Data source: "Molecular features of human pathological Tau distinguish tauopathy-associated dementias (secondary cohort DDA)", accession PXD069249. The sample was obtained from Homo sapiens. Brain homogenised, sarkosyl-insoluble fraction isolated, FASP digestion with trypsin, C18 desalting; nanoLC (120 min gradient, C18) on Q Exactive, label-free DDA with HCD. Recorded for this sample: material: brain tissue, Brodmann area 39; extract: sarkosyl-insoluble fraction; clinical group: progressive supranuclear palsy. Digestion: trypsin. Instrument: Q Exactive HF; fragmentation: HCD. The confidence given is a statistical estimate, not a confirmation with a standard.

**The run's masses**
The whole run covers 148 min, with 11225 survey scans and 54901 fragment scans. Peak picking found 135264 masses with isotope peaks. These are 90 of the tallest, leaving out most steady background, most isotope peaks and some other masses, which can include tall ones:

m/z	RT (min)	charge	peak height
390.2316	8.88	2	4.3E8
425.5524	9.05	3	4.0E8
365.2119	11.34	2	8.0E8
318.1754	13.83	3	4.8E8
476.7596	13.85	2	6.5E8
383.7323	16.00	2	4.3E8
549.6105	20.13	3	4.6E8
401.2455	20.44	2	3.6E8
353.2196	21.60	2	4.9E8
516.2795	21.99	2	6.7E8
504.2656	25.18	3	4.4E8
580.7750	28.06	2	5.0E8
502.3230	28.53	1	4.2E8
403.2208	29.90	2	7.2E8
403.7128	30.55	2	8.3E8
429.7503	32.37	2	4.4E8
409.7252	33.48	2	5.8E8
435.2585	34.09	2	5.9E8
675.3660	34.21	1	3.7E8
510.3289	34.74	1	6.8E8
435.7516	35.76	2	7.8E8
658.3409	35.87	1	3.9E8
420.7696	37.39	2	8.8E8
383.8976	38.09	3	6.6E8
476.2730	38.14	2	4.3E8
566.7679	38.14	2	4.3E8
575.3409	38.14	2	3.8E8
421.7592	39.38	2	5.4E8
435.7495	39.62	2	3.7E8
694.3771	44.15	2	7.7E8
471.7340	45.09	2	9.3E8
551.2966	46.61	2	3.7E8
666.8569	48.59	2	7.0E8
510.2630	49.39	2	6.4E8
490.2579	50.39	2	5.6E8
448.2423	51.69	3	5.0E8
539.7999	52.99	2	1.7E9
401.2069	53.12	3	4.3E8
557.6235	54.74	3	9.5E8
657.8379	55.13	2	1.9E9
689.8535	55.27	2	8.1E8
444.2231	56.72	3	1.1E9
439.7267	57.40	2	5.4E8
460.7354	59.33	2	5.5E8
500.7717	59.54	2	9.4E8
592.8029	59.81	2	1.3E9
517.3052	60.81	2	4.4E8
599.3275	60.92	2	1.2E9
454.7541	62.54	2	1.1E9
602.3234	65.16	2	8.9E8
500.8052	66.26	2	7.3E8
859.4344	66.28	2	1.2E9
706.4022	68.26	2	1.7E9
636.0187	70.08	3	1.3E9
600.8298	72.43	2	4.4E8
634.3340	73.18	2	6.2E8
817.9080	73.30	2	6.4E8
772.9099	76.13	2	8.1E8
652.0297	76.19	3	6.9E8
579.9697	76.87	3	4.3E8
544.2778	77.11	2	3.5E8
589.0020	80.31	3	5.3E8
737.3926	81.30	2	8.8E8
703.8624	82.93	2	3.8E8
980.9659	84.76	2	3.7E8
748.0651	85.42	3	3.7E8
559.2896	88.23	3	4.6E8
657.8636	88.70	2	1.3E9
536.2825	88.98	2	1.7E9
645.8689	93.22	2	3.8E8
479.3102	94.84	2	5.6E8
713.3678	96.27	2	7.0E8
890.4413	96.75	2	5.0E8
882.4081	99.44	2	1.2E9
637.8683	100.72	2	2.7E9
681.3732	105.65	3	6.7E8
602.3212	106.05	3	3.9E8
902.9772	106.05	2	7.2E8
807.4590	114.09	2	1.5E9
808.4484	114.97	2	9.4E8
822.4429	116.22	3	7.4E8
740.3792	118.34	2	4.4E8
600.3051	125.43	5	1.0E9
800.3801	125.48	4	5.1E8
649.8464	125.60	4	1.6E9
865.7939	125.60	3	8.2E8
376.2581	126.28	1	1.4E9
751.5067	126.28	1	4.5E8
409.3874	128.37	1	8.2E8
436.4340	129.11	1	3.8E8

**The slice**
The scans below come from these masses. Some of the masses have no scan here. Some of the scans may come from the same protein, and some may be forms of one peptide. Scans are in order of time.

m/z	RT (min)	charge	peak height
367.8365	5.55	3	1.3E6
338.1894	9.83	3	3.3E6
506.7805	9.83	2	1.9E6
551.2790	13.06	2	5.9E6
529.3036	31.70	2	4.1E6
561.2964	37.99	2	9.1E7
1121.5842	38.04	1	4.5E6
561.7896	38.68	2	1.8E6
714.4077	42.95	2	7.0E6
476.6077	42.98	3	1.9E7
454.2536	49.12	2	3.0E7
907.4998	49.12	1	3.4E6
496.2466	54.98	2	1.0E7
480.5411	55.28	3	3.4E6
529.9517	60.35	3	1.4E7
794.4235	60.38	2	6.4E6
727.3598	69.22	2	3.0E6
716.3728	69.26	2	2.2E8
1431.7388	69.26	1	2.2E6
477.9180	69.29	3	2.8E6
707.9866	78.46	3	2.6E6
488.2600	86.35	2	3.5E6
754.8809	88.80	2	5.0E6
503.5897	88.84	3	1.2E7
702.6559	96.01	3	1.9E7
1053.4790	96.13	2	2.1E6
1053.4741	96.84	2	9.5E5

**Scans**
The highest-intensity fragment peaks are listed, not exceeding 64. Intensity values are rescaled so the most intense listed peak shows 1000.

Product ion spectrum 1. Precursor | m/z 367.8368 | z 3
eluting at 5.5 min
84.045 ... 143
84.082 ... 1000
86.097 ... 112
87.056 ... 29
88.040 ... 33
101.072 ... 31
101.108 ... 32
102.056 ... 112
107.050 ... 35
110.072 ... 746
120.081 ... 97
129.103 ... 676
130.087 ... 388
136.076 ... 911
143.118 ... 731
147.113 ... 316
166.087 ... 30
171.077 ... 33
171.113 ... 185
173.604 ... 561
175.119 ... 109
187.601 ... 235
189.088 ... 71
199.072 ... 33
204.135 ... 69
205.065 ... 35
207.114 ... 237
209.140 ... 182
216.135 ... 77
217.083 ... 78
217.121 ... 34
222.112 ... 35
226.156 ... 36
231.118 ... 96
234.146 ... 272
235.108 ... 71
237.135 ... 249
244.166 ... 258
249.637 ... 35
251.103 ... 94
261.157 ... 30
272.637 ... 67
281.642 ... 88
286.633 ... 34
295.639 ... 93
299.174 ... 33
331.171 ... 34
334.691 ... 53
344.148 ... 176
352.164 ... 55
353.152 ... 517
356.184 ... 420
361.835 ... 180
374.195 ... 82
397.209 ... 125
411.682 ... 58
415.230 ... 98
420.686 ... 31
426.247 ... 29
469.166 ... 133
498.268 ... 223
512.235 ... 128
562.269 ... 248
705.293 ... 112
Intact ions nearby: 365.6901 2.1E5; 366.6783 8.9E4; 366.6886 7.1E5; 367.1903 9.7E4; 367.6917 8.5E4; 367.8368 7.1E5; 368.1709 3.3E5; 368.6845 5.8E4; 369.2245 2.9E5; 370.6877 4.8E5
Candidates:
1. HVHSEDYSK	99%
Assignments:
imm. K-NH3: 84.082
imm. Y: 136.076
imm. H: 110.072
y1-H2O: 129.103
b6++: 353.152
b3-H2O: 356.184
y1-NH3: 130.087
y1: 147.113
y2: 234.146
b2: 237.135
b3++: 187.601
a2: 209.140
p-H2O+++: 361.835
b6-H2O++: 344.148
imm. E-H2O: 84.045
internal HSED: 469.166
y4: 512.235
y3: 397.209
b6: 705.293
imm. E: 102.056
b4++: 231.118
internal YS: 251.103
b5++: 295.639
b3: 374.195
internal SE: 217.083
y2-H2O: 216.135
internal SE-CO: 189.088
b4-H2O++: 222.112
b5-H2O++: 286.633
y2-NH3: 217.121
internal SE-H2O: 199.072
imm. D: 88.040
imm. K: 101.108

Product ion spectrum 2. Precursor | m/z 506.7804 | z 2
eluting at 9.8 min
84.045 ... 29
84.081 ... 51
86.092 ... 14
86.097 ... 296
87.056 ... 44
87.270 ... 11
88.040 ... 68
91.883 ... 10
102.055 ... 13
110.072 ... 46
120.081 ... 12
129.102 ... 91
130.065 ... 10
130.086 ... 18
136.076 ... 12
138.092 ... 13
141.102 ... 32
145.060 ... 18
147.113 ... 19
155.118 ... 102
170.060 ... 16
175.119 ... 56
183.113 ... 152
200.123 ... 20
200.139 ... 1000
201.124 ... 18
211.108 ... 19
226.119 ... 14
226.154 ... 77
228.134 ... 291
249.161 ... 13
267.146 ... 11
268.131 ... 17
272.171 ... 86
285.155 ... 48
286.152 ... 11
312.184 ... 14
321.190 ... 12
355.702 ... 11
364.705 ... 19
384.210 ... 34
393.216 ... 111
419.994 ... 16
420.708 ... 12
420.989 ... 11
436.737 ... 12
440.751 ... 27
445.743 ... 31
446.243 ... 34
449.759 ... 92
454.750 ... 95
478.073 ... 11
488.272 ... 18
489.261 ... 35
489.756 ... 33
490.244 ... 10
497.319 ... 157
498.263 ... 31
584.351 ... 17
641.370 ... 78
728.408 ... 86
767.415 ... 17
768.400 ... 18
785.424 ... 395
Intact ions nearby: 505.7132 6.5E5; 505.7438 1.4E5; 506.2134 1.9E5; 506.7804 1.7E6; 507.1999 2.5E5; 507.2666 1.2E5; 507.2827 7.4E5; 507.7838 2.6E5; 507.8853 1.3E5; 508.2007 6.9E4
Candidates:
1. LNGQSPGLAR	80%
Assignments:
a2: 200.139
y8: 785.424
imm. L/I: 86.097
b2: 228.134
y8++: 393.216
y7: 728.408
y1: 175.119
b3: 285.155
imm. N: 87.056
y8-H2O++: 384.210
p-NH3++: 498.263
imm. Q-NH3: 84.045
b2-NH3: 211.108
y7++: 364.705
y8-NH3: 768.400
b3-NH3: 268.131
b3-H2O: 267.146
y7-H2O++: 355.702

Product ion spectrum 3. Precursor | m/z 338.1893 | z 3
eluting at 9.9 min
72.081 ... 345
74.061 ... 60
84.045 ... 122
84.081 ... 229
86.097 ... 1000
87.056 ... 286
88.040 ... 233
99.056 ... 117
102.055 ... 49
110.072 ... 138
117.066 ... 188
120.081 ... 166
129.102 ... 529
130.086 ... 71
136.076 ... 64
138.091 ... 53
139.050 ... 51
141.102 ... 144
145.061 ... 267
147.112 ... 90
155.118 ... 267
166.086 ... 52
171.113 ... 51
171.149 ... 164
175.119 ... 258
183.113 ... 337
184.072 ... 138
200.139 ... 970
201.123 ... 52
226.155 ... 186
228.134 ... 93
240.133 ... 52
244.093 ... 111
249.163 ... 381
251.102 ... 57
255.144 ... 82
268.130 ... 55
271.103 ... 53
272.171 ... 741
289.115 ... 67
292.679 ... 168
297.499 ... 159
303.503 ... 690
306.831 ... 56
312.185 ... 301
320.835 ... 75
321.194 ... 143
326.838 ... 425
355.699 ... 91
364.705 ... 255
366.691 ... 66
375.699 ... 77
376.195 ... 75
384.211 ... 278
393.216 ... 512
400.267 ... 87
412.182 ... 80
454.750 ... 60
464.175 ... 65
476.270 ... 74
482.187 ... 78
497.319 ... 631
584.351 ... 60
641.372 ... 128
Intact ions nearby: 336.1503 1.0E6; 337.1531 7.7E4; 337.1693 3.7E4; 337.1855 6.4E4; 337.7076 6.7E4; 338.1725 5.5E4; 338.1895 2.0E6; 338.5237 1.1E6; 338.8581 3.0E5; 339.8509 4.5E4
Candidates:
1. LNGQSPGLAR	75%
Assignments:
imm. L/I: 86.097
a2: 200.139
y8++: 393.216
imm. N: 87.056
y8-H2O++: 384.211
y1: 175.119
y7++: 364.705
imm. Q-NH3: 84.045
b2: 228.134
y7-H2O++: 355.699
b3-NH3: 268.130

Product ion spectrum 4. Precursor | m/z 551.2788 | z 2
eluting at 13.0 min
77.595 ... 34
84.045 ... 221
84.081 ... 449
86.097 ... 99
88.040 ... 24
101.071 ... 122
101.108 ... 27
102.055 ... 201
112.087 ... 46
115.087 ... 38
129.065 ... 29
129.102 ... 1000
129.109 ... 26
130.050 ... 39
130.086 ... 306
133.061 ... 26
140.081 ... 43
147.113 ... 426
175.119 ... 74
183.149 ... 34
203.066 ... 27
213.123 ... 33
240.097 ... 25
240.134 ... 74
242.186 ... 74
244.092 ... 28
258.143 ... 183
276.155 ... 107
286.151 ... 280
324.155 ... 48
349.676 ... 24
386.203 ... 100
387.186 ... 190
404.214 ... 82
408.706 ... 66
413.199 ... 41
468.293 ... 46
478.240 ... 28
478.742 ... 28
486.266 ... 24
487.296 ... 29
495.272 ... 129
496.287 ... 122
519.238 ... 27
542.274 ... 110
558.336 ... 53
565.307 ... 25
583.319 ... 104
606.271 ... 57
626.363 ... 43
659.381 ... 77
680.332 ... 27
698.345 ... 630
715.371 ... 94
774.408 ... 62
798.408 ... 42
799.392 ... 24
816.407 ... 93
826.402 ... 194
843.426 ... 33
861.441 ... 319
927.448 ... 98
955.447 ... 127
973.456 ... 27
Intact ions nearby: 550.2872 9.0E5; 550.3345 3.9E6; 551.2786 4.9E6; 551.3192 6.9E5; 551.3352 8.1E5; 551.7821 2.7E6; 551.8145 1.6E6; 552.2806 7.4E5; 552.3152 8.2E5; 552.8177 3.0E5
Candidates:
1. (ac)-SRPLSDQEK	99%
Assignments:
y1-H2O: 129.102
b6: 698.345
imm. K-NH3: 84.081
y1: 147.113
y1-NH3: 130.086
b2: 286.151
imm. E-H2O: 84.045
a1: 102.055
b7: 826.402
y3-NH3: 387.186
y2-H2O: 258.143
b8: 955.447
imm. Q: 101.071
b4: 496.287
p-H2O++: 542.274
y2: 276.155
b5: 583.319
y3-H2O: 386.203
imm. L/I: 86.097
a8: 927.448
y7: 816.407
y3: 404.214
b4-NH3++: 240.134
y7++: 408.706
y5: 606.271
a4: 468.293
imm. R-NH3: 112.087
a7: 798.408
b1: 130.050
y8-NH3++ isotope: 478.742
y8-NH3++: 478.240
internal DQ: 244.092
y4: 519.238
internal SD: 203.066
imm. K: 101.108
b6-H2O: 680.332
b5-H2O: 565.307
b6++: 349.676
imm. D: 88.040

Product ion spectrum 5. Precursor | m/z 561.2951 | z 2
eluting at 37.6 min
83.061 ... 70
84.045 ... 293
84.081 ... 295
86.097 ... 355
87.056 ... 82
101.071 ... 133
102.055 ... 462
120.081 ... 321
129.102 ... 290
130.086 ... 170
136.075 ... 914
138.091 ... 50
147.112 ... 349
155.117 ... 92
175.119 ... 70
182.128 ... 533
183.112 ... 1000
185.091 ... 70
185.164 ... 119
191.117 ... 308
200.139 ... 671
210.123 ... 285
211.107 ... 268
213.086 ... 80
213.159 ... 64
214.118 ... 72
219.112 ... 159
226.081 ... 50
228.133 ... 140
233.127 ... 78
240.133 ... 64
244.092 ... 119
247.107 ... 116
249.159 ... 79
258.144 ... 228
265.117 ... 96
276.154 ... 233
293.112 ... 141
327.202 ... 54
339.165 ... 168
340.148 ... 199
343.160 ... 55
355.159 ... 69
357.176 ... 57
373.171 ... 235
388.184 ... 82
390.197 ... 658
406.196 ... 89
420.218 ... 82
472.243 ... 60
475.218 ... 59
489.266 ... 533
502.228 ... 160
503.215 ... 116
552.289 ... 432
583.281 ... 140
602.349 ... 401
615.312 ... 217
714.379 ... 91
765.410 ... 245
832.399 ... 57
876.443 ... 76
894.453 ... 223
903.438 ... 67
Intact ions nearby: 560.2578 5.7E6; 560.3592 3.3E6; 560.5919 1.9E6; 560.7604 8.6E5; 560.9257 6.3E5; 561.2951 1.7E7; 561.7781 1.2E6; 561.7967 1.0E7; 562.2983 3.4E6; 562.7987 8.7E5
Candidates:
1. QVEYLVNEK	99%
Assignments:
imm. Y: 136.075
a2: 200.139
y3: 390.197
y4: 489.266
imm. E: 102.055
p-H2O++: 552.289
y5: 602.349
imm. L/I: 86.097
y1: 147.112
imm. K-NH3: 84.081
imm. E-H2O: 84.045
y1-H2O: 129.102
b2-H2O: 210.123
b2-NH3: 211.107
y6: 765.410
y3-NH3: 373.171
y2: 276.154
y2-H2O: 258.144
y7: 894.453
b5-H2O: 615.312
b3-NH3: 340.148
y1-NH3: 130.086
b3-H2O: 339.165
b4-H2O: 502.228
internal EY: 293.112
b2: 228.133
a1: 101.071
internal LV-CO: 185.164
internal NE: 244.092
b4-NH3: 503.215
internal EY-CO: 265.117
b6-H2O: 714.379
internal EYL: 406.196
imm. N: 87.056
internal EYL-H2O: 388.184
y7-H2O: 876.443
internal VN: 214.118
internal LV: 213.159
y4-NH3: 472.243
b3: 357.176
internal VNE: 343.160
internal LVN: 327.202
internal NE-H2O: 226.081

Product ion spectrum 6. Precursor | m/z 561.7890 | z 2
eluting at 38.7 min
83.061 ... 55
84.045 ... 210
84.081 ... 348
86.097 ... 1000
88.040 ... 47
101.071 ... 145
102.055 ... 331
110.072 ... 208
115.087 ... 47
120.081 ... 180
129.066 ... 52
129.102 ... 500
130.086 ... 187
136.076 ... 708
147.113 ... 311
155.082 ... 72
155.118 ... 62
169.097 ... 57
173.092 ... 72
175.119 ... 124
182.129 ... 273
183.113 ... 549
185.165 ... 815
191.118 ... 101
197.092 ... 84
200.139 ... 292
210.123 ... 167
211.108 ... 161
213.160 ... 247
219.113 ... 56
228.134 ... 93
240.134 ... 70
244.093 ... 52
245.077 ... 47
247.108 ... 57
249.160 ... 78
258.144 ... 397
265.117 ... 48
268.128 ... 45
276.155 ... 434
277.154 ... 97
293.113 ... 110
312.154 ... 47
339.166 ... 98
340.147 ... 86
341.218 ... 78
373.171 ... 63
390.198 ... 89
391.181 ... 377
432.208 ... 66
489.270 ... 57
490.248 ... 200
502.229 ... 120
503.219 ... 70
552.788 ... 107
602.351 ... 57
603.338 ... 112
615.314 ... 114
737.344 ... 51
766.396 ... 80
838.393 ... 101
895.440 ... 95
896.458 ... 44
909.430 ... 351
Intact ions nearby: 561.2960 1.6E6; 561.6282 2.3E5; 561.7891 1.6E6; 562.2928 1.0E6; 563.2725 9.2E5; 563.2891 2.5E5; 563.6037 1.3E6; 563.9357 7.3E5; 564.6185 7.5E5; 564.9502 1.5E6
Against scan 5, the neutral mass is about 0.99 Da heavier. The peaks in common include scan 5's b2, y1 and y2. Moved by the same mass: scan 5's y3 to 391.181, y4 to 490.248, y5 to 603.338, y6 to 766.396, y7 to 895.440.
Candidates:
1. QVEYLVN(deam)EK	99%
Assignments:
imm. L/I: 86.097
internal LV-CO: 185.165
imm. Y: 136.076
y1-H2O: 129.102
y2: 276.155
y2-H2O: 258.144
y3: 391.181
imm. K-NH3: 84.081
imm. E: 102.055
y1: 147.113
a2: 200.139
internal LV: 213.160
imm. E-H2O: 84.045
y4: 490.248
y1-NH3: 130.086
b2-H2O: 210.123
b2-NH3: 211.108
a1: 101.071
b4-H2O: 502.229
b5-H2O: 615.314
y5: 603.338
internal EY: 293.113
b3-H2O: 339.166
internal YL: 277.154
y7: 895.440
b2: 228.134
b3-NH3: 340.147
y6: 766.396
internal YL-CO: 249.160
y3-H2O: 373.171
internal EY-CO: 265.117
internal N(deam)E: 245.077

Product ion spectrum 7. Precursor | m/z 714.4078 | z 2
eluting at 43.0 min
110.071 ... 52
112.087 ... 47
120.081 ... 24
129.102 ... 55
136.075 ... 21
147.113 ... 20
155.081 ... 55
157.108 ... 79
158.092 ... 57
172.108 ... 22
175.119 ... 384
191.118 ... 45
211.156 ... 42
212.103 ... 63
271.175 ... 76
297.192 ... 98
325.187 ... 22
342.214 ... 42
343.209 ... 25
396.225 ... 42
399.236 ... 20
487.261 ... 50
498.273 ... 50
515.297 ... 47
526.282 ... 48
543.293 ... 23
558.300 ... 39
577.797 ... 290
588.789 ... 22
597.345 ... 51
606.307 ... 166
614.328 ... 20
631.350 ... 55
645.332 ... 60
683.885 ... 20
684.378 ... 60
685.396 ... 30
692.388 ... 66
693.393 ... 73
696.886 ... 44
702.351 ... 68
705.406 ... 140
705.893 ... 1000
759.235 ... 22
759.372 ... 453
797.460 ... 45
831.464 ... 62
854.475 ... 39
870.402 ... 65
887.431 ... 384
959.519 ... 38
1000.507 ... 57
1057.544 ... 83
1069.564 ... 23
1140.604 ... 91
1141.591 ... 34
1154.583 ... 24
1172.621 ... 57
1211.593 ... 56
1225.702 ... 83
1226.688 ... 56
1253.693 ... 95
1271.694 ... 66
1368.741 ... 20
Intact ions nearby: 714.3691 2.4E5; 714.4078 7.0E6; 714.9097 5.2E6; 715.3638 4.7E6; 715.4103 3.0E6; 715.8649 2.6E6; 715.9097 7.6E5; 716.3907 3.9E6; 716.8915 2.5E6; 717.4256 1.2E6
Candidates:
1. RVGGVQSLGGTGALR	99%
Assignments:
p-NH3++: 705.893
y1: 175.119
p-H2O++: 705.406
b14: 1253.693
b13: 1140.604
a14: 1225.702
y1-H2O: 157.108
y2-NH3: 271.175
y14: 1271.694
y9: 831.464
b7: 684.378
y1-NH3: 158.092
y13: 1172.621
y7: 631.350
b6: 597.345
b11-NH3++: 498.273
b12-H2O++: 526.282
imm. R-NH3: 112.087
b8: 797.460
y3-NH3: 342.214
b9: 854.475
y10: 959.519
b12: 1069.564
y7-NH3: 614.328
b8++: 399.236
Further peaks fit a co-eluting peptide: AFGPGLQGGSAGSPAR, 2+, precursor 715.36. Ions: y3 343.209, y5 487.261, b6 543.293, y6 558.300, y7 645.332, y8 702.351, y9 759.372, y10 887.431, y11 1000.507, y13 1154.583

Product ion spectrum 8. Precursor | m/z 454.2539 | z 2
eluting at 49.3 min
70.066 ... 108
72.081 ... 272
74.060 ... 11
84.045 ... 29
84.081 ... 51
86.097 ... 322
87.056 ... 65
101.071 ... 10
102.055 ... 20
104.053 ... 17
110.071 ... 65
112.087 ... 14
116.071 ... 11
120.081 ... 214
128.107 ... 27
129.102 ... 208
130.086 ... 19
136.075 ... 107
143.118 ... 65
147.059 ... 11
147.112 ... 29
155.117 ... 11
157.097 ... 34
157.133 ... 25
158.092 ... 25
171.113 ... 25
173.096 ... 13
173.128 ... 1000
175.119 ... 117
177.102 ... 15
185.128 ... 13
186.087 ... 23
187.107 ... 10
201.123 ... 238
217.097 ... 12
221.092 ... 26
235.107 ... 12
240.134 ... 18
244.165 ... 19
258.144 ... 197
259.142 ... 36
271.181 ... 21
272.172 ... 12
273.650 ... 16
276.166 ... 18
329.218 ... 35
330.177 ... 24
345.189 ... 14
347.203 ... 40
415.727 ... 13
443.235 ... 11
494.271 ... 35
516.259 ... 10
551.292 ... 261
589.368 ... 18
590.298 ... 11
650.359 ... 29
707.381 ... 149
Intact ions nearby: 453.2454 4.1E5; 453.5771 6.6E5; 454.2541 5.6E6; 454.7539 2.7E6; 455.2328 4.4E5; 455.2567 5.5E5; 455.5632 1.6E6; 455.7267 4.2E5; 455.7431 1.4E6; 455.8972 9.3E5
Candidates:
1. SLGVGFATR	99%
Assignments:
a2: 173.128
imm. L/I: 86.097
imm. V: 72.081
y5: 551.292
b2: 201.123
imm. F: 120.081
internal GV-CO: 129.102
b3: 258.144
y7: 707.381
y1: 175.119
internal LG-CO: 143.118
y3: 347.203
y2-NH3: 259.142
y4: 494.271
internal GV: 157.097
y6: 650.359
y1-NH3: 158.092
internal LG: 171.113
y3-NH3: 330.177
b3-H2O: 240.134
y2: 276.166
y7-H2O++: 345.189
imm. R-NH3: 112.087
imm. T: 74.060

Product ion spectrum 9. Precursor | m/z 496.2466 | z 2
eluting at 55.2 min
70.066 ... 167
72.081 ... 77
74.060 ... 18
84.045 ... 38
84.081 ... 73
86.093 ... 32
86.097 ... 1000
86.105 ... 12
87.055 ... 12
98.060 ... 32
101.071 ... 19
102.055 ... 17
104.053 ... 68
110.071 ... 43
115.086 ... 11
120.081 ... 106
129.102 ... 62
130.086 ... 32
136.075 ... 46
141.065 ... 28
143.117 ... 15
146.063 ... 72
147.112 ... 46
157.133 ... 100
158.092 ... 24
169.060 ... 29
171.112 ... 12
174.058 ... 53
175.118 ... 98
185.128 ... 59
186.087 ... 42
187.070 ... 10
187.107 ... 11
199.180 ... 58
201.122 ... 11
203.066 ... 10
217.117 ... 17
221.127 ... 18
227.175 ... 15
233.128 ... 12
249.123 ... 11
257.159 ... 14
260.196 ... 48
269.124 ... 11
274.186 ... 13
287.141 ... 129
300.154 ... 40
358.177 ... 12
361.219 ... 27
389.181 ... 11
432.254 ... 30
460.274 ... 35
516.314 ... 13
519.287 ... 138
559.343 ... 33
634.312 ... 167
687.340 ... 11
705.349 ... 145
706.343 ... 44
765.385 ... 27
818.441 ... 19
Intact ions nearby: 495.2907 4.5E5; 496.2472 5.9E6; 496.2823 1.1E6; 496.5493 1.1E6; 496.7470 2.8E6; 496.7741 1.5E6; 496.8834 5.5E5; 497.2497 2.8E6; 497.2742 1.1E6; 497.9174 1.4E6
Candidates: unassigned

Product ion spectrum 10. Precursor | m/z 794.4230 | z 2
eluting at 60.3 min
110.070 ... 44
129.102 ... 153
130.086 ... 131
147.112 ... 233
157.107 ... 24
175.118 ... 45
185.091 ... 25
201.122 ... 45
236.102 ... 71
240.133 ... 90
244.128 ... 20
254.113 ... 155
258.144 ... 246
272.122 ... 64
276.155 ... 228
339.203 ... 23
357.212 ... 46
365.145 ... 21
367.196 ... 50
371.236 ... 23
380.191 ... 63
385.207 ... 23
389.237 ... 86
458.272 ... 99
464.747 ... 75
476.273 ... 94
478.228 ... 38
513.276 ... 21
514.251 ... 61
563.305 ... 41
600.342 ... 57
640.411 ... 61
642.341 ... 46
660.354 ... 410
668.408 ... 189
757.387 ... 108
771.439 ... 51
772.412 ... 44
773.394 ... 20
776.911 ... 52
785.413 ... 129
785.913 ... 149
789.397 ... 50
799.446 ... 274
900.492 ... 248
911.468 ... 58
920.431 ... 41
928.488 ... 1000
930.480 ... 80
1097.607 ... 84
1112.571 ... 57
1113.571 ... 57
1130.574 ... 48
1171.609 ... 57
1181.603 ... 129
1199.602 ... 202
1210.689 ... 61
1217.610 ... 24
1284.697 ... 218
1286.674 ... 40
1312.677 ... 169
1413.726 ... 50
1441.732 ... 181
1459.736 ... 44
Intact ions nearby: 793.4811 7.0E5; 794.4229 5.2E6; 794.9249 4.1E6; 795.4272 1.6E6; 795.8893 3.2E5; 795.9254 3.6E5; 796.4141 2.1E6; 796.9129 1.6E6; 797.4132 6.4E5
Candidates:
1. RITSPLMEPSSIEK	99%
Assignments:
b8: 928.488
y6: 660.354
b7: 799.446
a8: 900.492
y2-H2O: 258.144
y1: 147.112
y2: 276.155
a12: 1284.697
b11: 1199.602
b6: 668.408
b13: 1441.732
b12: 1312.677
internal PSS-H2O: 254.113
y1-H2O: 129.102
p-NH3++: 785.913
y1-NH3: 130.086
p-H2O++: 785.413
b11-H2O: 1181.603
b4: 458.272
y4: 476.273
y3: 389.237
b8++: 464.747
internal PSS: 272.122
a6: 640.411
internal PSSIE: 514.251
b8-NH3: 911.468
a11: 1171.609
b10 isotope: 1113.571
b10: 1112.571
y7: 789.397
y13-H2O: 1413.726
y10: 1130.574
y6-H2O: 642.341
internal SI: 201.122
y5: 563.305
y8: 920.431
internal SP: 185.091
y11: 1217.610
internal PSSI: 385.207
b3: 371.236
b9++: 513.276

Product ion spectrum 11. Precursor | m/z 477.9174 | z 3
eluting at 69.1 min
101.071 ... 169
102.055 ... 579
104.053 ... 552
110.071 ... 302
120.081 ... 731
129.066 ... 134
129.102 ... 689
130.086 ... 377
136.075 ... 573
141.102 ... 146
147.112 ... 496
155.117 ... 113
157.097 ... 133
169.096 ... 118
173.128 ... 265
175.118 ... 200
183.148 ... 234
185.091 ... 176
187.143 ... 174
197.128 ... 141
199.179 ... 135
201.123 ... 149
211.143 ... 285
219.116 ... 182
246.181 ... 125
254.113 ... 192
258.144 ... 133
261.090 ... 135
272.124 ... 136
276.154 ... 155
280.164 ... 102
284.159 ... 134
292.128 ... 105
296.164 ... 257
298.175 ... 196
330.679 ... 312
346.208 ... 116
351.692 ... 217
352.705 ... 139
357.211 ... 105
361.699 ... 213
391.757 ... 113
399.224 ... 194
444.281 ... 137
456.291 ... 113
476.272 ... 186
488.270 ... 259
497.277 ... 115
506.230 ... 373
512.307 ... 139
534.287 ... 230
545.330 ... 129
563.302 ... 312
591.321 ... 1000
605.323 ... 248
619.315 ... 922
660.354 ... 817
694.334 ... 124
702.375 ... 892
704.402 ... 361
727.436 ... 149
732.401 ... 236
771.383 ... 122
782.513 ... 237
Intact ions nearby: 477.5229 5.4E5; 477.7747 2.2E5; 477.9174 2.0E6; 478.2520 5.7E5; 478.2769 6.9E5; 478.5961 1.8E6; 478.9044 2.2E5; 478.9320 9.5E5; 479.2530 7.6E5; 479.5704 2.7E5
Compared with scan 10, the neutral mass is about 156.10 Da lighter. Shared peaks include that scan's y1, y2, y4, y5 and y6. Moved by the same mass: that scan's b6 to 512.307 (b5 here).
Candidates:
1. ITSPLMEPSSIEK	99%
Assignments:
y6: 660.354
y1-H2O: 129.102
imm. E: 102.055
imm. M: 104.053
y1: 147.112
y1-NH3: 130.086
y5: 563.302
y6++: 330.679
internal SPL: 298.175
b4: 399.224
internal PSS-H2O: 254.113
y4: 476.272
a2: 187.143
y2: 276.154
b2-H2O: 197.128
b5: 512.307
internal PSS: 272.124
b3-H2O: 284.159
y2-H2O: 258.144
y7-H2O: 771.383
internal SPL-H2O: 280.164

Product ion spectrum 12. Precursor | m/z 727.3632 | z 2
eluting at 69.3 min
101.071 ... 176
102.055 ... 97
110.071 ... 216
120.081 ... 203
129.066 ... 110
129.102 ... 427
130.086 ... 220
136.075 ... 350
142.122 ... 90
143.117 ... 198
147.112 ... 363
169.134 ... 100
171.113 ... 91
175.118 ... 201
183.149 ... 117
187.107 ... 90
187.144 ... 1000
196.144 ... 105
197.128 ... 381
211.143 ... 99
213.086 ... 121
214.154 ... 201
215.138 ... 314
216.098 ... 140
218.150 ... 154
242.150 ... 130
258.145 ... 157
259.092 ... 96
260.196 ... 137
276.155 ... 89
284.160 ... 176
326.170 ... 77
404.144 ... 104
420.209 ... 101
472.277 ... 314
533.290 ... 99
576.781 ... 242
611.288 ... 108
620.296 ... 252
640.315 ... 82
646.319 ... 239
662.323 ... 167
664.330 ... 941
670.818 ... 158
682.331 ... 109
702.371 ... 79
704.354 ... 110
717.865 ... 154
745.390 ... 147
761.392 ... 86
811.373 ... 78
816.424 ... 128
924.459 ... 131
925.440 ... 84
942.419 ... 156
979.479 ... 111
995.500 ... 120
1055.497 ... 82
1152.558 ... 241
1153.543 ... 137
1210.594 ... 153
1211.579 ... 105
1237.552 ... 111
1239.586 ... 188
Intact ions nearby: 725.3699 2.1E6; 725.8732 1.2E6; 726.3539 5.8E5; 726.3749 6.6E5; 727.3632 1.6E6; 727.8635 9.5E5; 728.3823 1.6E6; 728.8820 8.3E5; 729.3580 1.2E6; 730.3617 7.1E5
Candidates:
1. ITSPLMEPSSIEK plus a sodium ion in place of a proton (+21.982 Da), site not determined	90%
Assignments:
a2: 187.144
y1-H2O: 129.102
b2-H2O: 197.128
y1: 147.112
b2: 215.138
y11++: 620.296
y10++: 576.781
y10: 1152.558
y1-NH3: 130.086
y11: 1239.586
b3-H2O: 284.160
y12++: 670.818
y2-H2O: 258.145
y8: 942.419
y11-H2O++: 611.288
imm. E: 102.055
y2: 276.155
y9: 1055.497
y7: 811.373

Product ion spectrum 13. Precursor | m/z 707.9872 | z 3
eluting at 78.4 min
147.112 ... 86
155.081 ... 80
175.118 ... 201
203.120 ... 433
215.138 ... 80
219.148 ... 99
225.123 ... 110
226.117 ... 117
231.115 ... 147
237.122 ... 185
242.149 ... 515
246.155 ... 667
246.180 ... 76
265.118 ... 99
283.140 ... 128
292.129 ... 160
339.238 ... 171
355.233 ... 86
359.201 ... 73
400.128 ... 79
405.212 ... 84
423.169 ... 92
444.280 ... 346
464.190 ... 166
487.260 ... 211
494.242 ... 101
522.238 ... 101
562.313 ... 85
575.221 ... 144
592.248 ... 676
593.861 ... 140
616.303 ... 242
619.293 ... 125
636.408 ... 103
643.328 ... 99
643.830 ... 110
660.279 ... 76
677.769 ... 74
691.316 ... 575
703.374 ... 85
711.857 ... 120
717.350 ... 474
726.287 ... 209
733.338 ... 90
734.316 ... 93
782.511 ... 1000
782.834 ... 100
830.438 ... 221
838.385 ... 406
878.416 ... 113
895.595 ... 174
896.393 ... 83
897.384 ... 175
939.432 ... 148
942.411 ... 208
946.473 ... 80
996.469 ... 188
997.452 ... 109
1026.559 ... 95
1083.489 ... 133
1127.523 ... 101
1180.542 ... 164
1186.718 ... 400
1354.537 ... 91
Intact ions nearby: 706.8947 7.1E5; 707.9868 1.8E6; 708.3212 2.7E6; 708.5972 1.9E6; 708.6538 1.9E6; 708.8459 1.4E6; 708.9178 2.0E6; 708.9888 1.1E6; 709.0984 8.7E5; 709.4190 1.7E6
Candidates:
1. GPQLFHM(ox)DPSGTFVQCDAR	99%
Assignments:
y5: 592.248
y2: 246.155
y6: 691.316
y7: 838.385
b8: 942.411
y1: 175.118
y4: 464.190
y11: 1180.542
y8: 939.432
y5-NH3: 575.221
y10: 1083.489
b3: 283.140
b8-CH4SO: 878.416
internal GTFV: 405.212
b2: 155.081
internal HM(ox)D: 400.128
Further peaks fit a co-eluting peptide: MVSGFIPLKPTVK, 2+, precursor 708.92. Ions: y1 147.112, b2 231.115, y2 246.180, y4 444.280, b5 522.238, y7 782.511, y8 895.595, y11 1186.718

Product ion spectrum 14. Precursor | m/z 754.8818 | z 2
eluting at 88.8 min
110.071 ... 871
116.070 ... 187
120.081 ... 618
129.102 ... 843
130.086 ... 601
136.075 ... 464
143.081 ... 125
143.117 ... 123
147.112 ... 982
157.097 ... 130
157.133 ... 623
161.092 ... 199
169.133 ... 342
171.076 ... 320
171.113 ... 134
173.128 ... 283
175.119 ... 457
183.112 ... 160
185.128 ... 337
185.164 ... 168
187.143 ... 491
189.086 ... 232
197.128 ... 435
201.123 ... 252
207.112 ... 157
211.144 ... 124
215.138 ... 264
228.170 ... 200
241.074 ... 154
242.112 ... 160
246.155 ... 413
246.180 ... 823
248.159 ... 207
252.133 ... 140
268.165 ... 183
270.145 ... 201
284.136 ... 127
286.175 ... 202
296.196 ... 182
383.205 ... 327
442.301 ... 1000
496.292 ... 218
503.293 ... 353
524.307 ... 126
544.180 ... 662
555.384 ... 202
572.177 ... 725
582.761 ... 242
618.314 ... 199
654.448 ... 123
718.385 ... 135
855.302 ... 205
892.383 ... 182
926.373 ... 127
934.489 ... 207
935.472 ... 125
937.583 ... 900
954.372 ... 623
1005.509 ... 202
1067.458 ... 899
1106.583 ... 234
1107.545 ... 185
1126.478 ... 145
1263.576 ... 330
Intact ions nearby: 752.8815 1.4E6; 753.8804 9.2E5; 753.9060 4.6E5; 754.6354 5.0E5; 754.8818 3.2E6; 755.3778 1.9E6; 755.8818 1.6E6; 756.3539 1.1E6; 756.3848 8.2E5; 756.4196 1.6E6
Candidates:
1. TDDCHPWVLPVVK	99%
Assignments:
y4: 442.301
y1: 147.112
y8: 937.583
b9: 1067.458
imm. H: 110.071
y1-H2O: 129.102
y2: 246.180
b5: 572.177
a5: 544.180
b8: 954.372
y1-NH3: 130.086
internal PV: 197.128
internal PV-CO: 169.133
b11: 1263.576
internal PWV: 383.205
b10++: 582.761
a2: 189.086
internal PWVL: 496.292
b7: 855.302
y5: 555.384
y2-H2O: 228.170
internal PVV: 296.196
internal CH: 241.074
internal PW: 284.136
a8: 926.373
internal LP: 211.144
y6: 654.448

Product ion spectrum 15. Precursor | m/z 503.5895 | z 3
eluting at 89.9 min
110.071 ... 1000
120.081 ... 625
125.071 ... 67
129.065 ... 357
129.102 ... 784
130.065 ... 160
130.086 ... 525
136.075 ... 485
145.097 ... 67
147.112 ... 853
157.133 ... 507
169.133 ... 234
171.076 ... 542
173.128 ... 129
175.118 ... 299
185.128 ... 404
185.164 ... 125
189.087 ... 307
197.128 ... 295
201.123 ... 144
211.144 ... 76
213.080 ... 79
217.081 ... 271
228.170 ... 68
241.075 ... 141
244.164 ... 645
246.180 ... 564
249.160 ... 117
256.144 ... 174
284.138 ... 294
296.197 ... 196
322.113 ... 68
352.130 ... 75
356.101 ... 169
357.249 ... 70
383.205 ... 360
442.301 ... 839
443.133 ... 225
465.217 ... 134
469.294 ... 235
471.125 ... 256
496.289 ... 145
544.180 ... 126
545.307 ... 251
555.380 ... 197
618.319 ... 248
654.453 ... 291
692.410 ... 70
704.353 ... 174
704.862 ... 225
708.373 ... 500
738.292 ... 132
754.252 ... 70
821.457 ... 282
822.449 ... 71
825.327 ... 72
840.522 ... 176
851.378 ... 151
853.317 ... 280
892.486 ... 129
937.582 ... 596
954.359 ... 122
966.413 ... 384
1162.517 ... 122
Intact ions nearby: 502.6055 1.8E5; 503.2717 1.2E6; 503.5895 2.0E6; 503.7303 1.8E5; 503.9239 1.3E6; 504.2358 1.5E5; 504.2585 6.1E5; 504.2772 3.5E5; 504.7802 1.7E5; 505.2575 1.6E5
Same neutral mass as scan 14, in a different charge state. Shared peaks include that scan's y1, y2, y4, y5, y6 and y8.
Candidates:
1. TDDCHPWVLPVVK	99%
Assignments:
imm. H: 110.071
y1: 147.112
y4: 442.301
y1-H2O: 129.102
y8: 937.582
y2: 246.180
y1-NH3: 130.086
internal PWV: 383.205
a2: 189.087
y6: 654.453
b2: 217.081
internal DDCH: 471.125
y8++: 469.294
y5: 555.380
internal PVV: 296.197
y7: 840.522
y12++: 704.353
internal DCH: 356.101
internal PWVL: 496.289
y3++: 173.128
internal PWVLPV: 692.410
y2-H2O: 228.170

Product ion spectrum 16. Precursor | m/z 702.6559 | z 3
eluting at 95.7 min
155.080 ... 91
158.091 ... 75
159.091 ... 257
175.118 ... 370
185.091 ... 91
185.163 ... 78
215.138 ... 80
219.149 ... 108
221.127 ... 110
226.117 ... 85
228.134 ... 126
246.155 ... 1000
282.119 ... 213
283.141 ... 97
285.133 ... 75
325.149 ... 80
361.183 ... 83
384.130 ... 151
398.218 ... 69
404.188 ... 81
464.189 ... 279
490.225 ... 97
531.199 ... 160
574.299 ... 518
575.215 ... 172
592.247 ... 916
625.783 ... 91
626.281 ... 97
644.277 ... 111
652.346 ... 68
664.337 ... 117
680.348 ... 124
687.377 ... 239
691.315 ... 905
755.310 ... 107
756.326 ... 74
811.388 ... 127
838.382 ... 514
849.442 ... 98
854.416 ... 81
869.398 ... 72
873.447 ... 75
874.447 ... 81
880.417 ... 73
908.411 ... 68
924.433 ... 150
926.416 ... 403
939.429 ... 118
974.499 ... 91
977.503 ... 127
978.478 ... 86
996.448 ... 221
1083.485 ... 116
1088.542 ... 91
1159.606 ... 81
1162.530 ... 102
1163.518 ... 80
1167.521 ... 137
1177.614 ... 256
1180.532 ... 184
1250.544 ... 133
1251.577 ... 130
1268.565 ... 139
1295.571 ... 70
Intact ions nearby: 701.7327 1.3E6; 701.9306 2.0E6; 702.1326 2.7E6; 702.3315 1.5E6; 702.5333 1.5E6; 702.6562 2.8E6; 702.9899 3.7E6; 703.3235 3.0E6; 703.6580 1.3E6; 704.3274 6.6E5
Against scan 13, this peptide measures about 15.99 Da lighter. Shared peaks include that scan's y2, y4, y5, y6, y7, y8, y10 and y11. Moved by the same mass: scan 13's b8 to 926.416.
Candidates:
1. GPQLFHMDPSGTFVQCDAR	99%
Assignments:
y2: 246.155
y5: 592.247
y6: 691.315
y7: 838.382
b8: 926.416
y1: 175.118
y4: 464.189
y9: 996.448
y11: 1180.532
y5-NH3: 575.215
internal FHMD: 531.199
internal HMD: 384.130
b12: 1268.565
b11: 1167.521
b12-H2O: 1250.544
b7: 811.388
internal VQ: 228.134
b6: 680.348
y8: 939.429
y10: 1083.485
y11-H2O: 1162.530
b12-NH3++: 626.281
internal PSGTF: 490.225
b3: 283.141
internal PS: 185.091
b12-H2O++: 625.783
b2: 155.080
internal PQ: 226.117
y3: 361.183
y11-NH3: 1163.518
y1-NH3: 158.091
internal FH: 285.133
y12: 1295.571
internal LFH: 398.218
b8-H2O: 908.411
Further peaks fit a co-eluting peptide: SGHLTSVHSPEEHSFINSFGHENTWIGLNDR, 5+, precursor 701.73. Ions: b3 282.119, y3 404.188, y6 687.377, y7 873.447, y8 974.499, y9 1088.542

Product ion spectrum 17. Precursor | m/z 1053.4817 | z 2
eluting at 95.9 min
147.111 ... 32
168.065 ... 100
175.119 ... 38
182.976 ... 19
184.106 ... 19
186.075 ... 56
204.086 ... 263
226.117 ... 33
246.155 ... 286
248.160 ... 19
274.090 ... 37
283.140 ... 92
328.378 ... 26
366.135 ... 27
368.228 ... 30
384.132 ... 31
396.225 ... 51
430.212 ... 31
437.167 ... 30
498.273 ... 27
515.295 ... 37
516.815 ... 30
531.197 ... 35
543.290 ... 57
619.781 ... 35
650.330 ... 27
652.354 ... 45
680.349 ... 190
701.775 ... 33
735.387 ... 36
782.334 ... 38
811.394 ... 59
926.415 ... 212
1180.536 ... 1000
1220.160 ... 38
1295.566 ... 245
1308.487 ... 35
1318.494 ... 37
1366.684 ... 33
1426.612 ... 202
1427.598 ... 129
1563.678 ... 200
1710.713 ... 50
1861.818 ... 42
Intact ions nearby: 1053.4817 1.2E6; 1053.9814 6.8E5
The same neutral mass as scan 16, at another charge and at about the same time. Shared peaks include that scan's b3, b6, b7, b8, y1, y2, y11 and y12.
Candidates:
1. GPQLFHMDPSGTFVQCDAR	90%
Assignments:
y11: 1180.536
y2: 246.155
y12: 1295.566
b8: 926.415
y13: 1426.612
y14: 1563.678
b6: 680.349
b3: 283.140
b7: 811.394
b5: 543.290
b4: 396.225
y15: 1710.713
a6: 652.354
y14++: 782.334
y1: 175.119
a5: 515.295
internal FHMD: 531.197
internal PQ: 226.117
internal HMD: 384.132
a4: 368.228

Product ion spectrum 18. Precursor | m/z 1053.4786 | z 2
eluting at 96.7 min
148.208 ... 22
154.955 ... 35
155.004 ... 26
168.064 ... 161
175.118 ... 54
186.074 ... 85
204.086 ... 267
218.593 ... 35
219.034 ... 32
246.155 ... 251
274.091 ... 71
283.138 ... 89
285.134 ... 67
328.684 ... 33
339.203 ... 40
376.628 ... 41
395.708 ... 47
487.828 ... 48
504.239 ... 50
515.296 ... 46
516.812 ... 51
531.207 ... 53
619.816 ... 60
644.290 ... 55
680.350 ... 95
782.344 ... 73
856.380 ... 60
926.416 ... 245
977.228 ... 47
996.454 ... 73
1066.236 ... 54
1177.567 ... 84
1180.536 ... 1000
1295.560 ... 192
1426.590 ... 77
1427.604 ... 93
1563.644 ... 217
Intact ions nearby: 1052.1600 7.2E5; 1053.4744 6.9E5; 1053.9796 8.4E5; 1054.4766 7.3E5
The same neutral mass as scan 16, in a different charge state. The peaks in common include scan 16's b3, b6, b8, y1, y2, y9, y11 and y12.
Candidates:
1. GPQLFHMDPSGTFVQCDAR	90%
Assignments:
y11: 1180.536
y2: 246.155
b8: 926.416
y14: 1563.644
y12: 1295.560
b6: 680.350
y13 isotope: 1427.604
b3: 283.138
y13: 1426.590
y9: 996.454
y14++: 782.344
internal FH: 285.134
y1: 175.118
internal PQL: 339.203

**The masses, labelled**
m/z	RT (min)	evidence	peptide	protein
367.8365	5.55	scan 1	HVHSEDYSK	CD82
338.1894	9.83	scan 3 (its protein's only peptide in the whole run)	LNGQSPGLAR (uncertain)	ZDHHC8, if the peptide is right (rests on one peptide)
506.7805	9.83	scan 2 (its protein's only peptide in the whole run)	LNGQSPGLAR (uncertain)	ZDHHC8, if the peptide is right (rests on one peptide)
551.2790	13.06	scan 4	(ac)-SRPLSDQEK	PYGM
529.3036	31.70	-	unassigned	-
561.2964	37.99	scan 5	QVEYLVNEK	GOT1
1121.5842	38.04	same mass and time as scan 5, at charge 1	QVEYLVNEK	GOT1
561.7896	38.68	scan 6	QVEYLVN(deam)EK	GOT1
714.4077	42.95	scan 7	RVGGVQSLGGTGALR	GOT1
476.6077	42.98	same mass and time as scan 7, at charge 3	RVGGVQSLGGTGALR	GOT1
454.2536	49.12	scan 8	SLGVGFATR	FABP3
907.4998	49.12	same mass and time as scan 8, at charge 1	SLGVGFATR	FABP3
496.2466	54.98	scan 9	unassigned	-
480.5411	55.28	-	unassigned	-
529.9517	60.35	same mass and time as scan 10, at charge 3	RITSPLMEPSSIEK	PSMA5
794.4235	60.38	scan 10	RITSPLMEPSSIEK	PSMA5
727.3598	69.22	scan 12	ITSPLMEPSSIEK and a sodium ion in place of a proton (+21.982 Da), position not fixed by the fragments	PSMA5
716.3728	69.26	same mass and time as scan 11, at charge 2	ITSPLMEPSSIEK	PSMA5
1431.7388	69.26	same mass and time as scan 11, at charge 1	ITSPLMEPSSIEK	PSMA5
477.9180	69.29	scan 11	ITSPLMEPSSIEK	PSMA5
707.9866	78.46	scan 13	GPQLFHM(ox)DPSGTFVQCDAR	PSMA5
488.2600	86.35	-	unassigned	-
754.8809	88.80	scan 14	TDDCHPWVLPVVK	GOT1
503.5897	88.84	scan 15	TDDCHPWVLPVVK	GOT1
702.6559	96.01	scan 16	GPQLFHMDPSGTFVQCDAR	PSMA5
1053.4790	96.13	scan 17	GPQLFHMDPSGTFVQCDAR	PSMA5
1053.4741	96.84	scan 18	GPQLFHMDPSGTFVQCDAR	PSMA5

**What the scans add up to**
- Scans 5, 6, 7, 14 and 15: 3 peptides of Aspartate aminotransferase, cytoplasmic (GOT1, P17174). These scans cover residues 43-55, 100-114 and 370-378 of its 413 residues.
- Scans 10, 11, 12, 13, 16, 17 and 18: 3 peptides of Proteasome subunit alpha type-5 (PSMA5, P28066). These scans cover residues 53-66 and 150-168 of its 241 residues.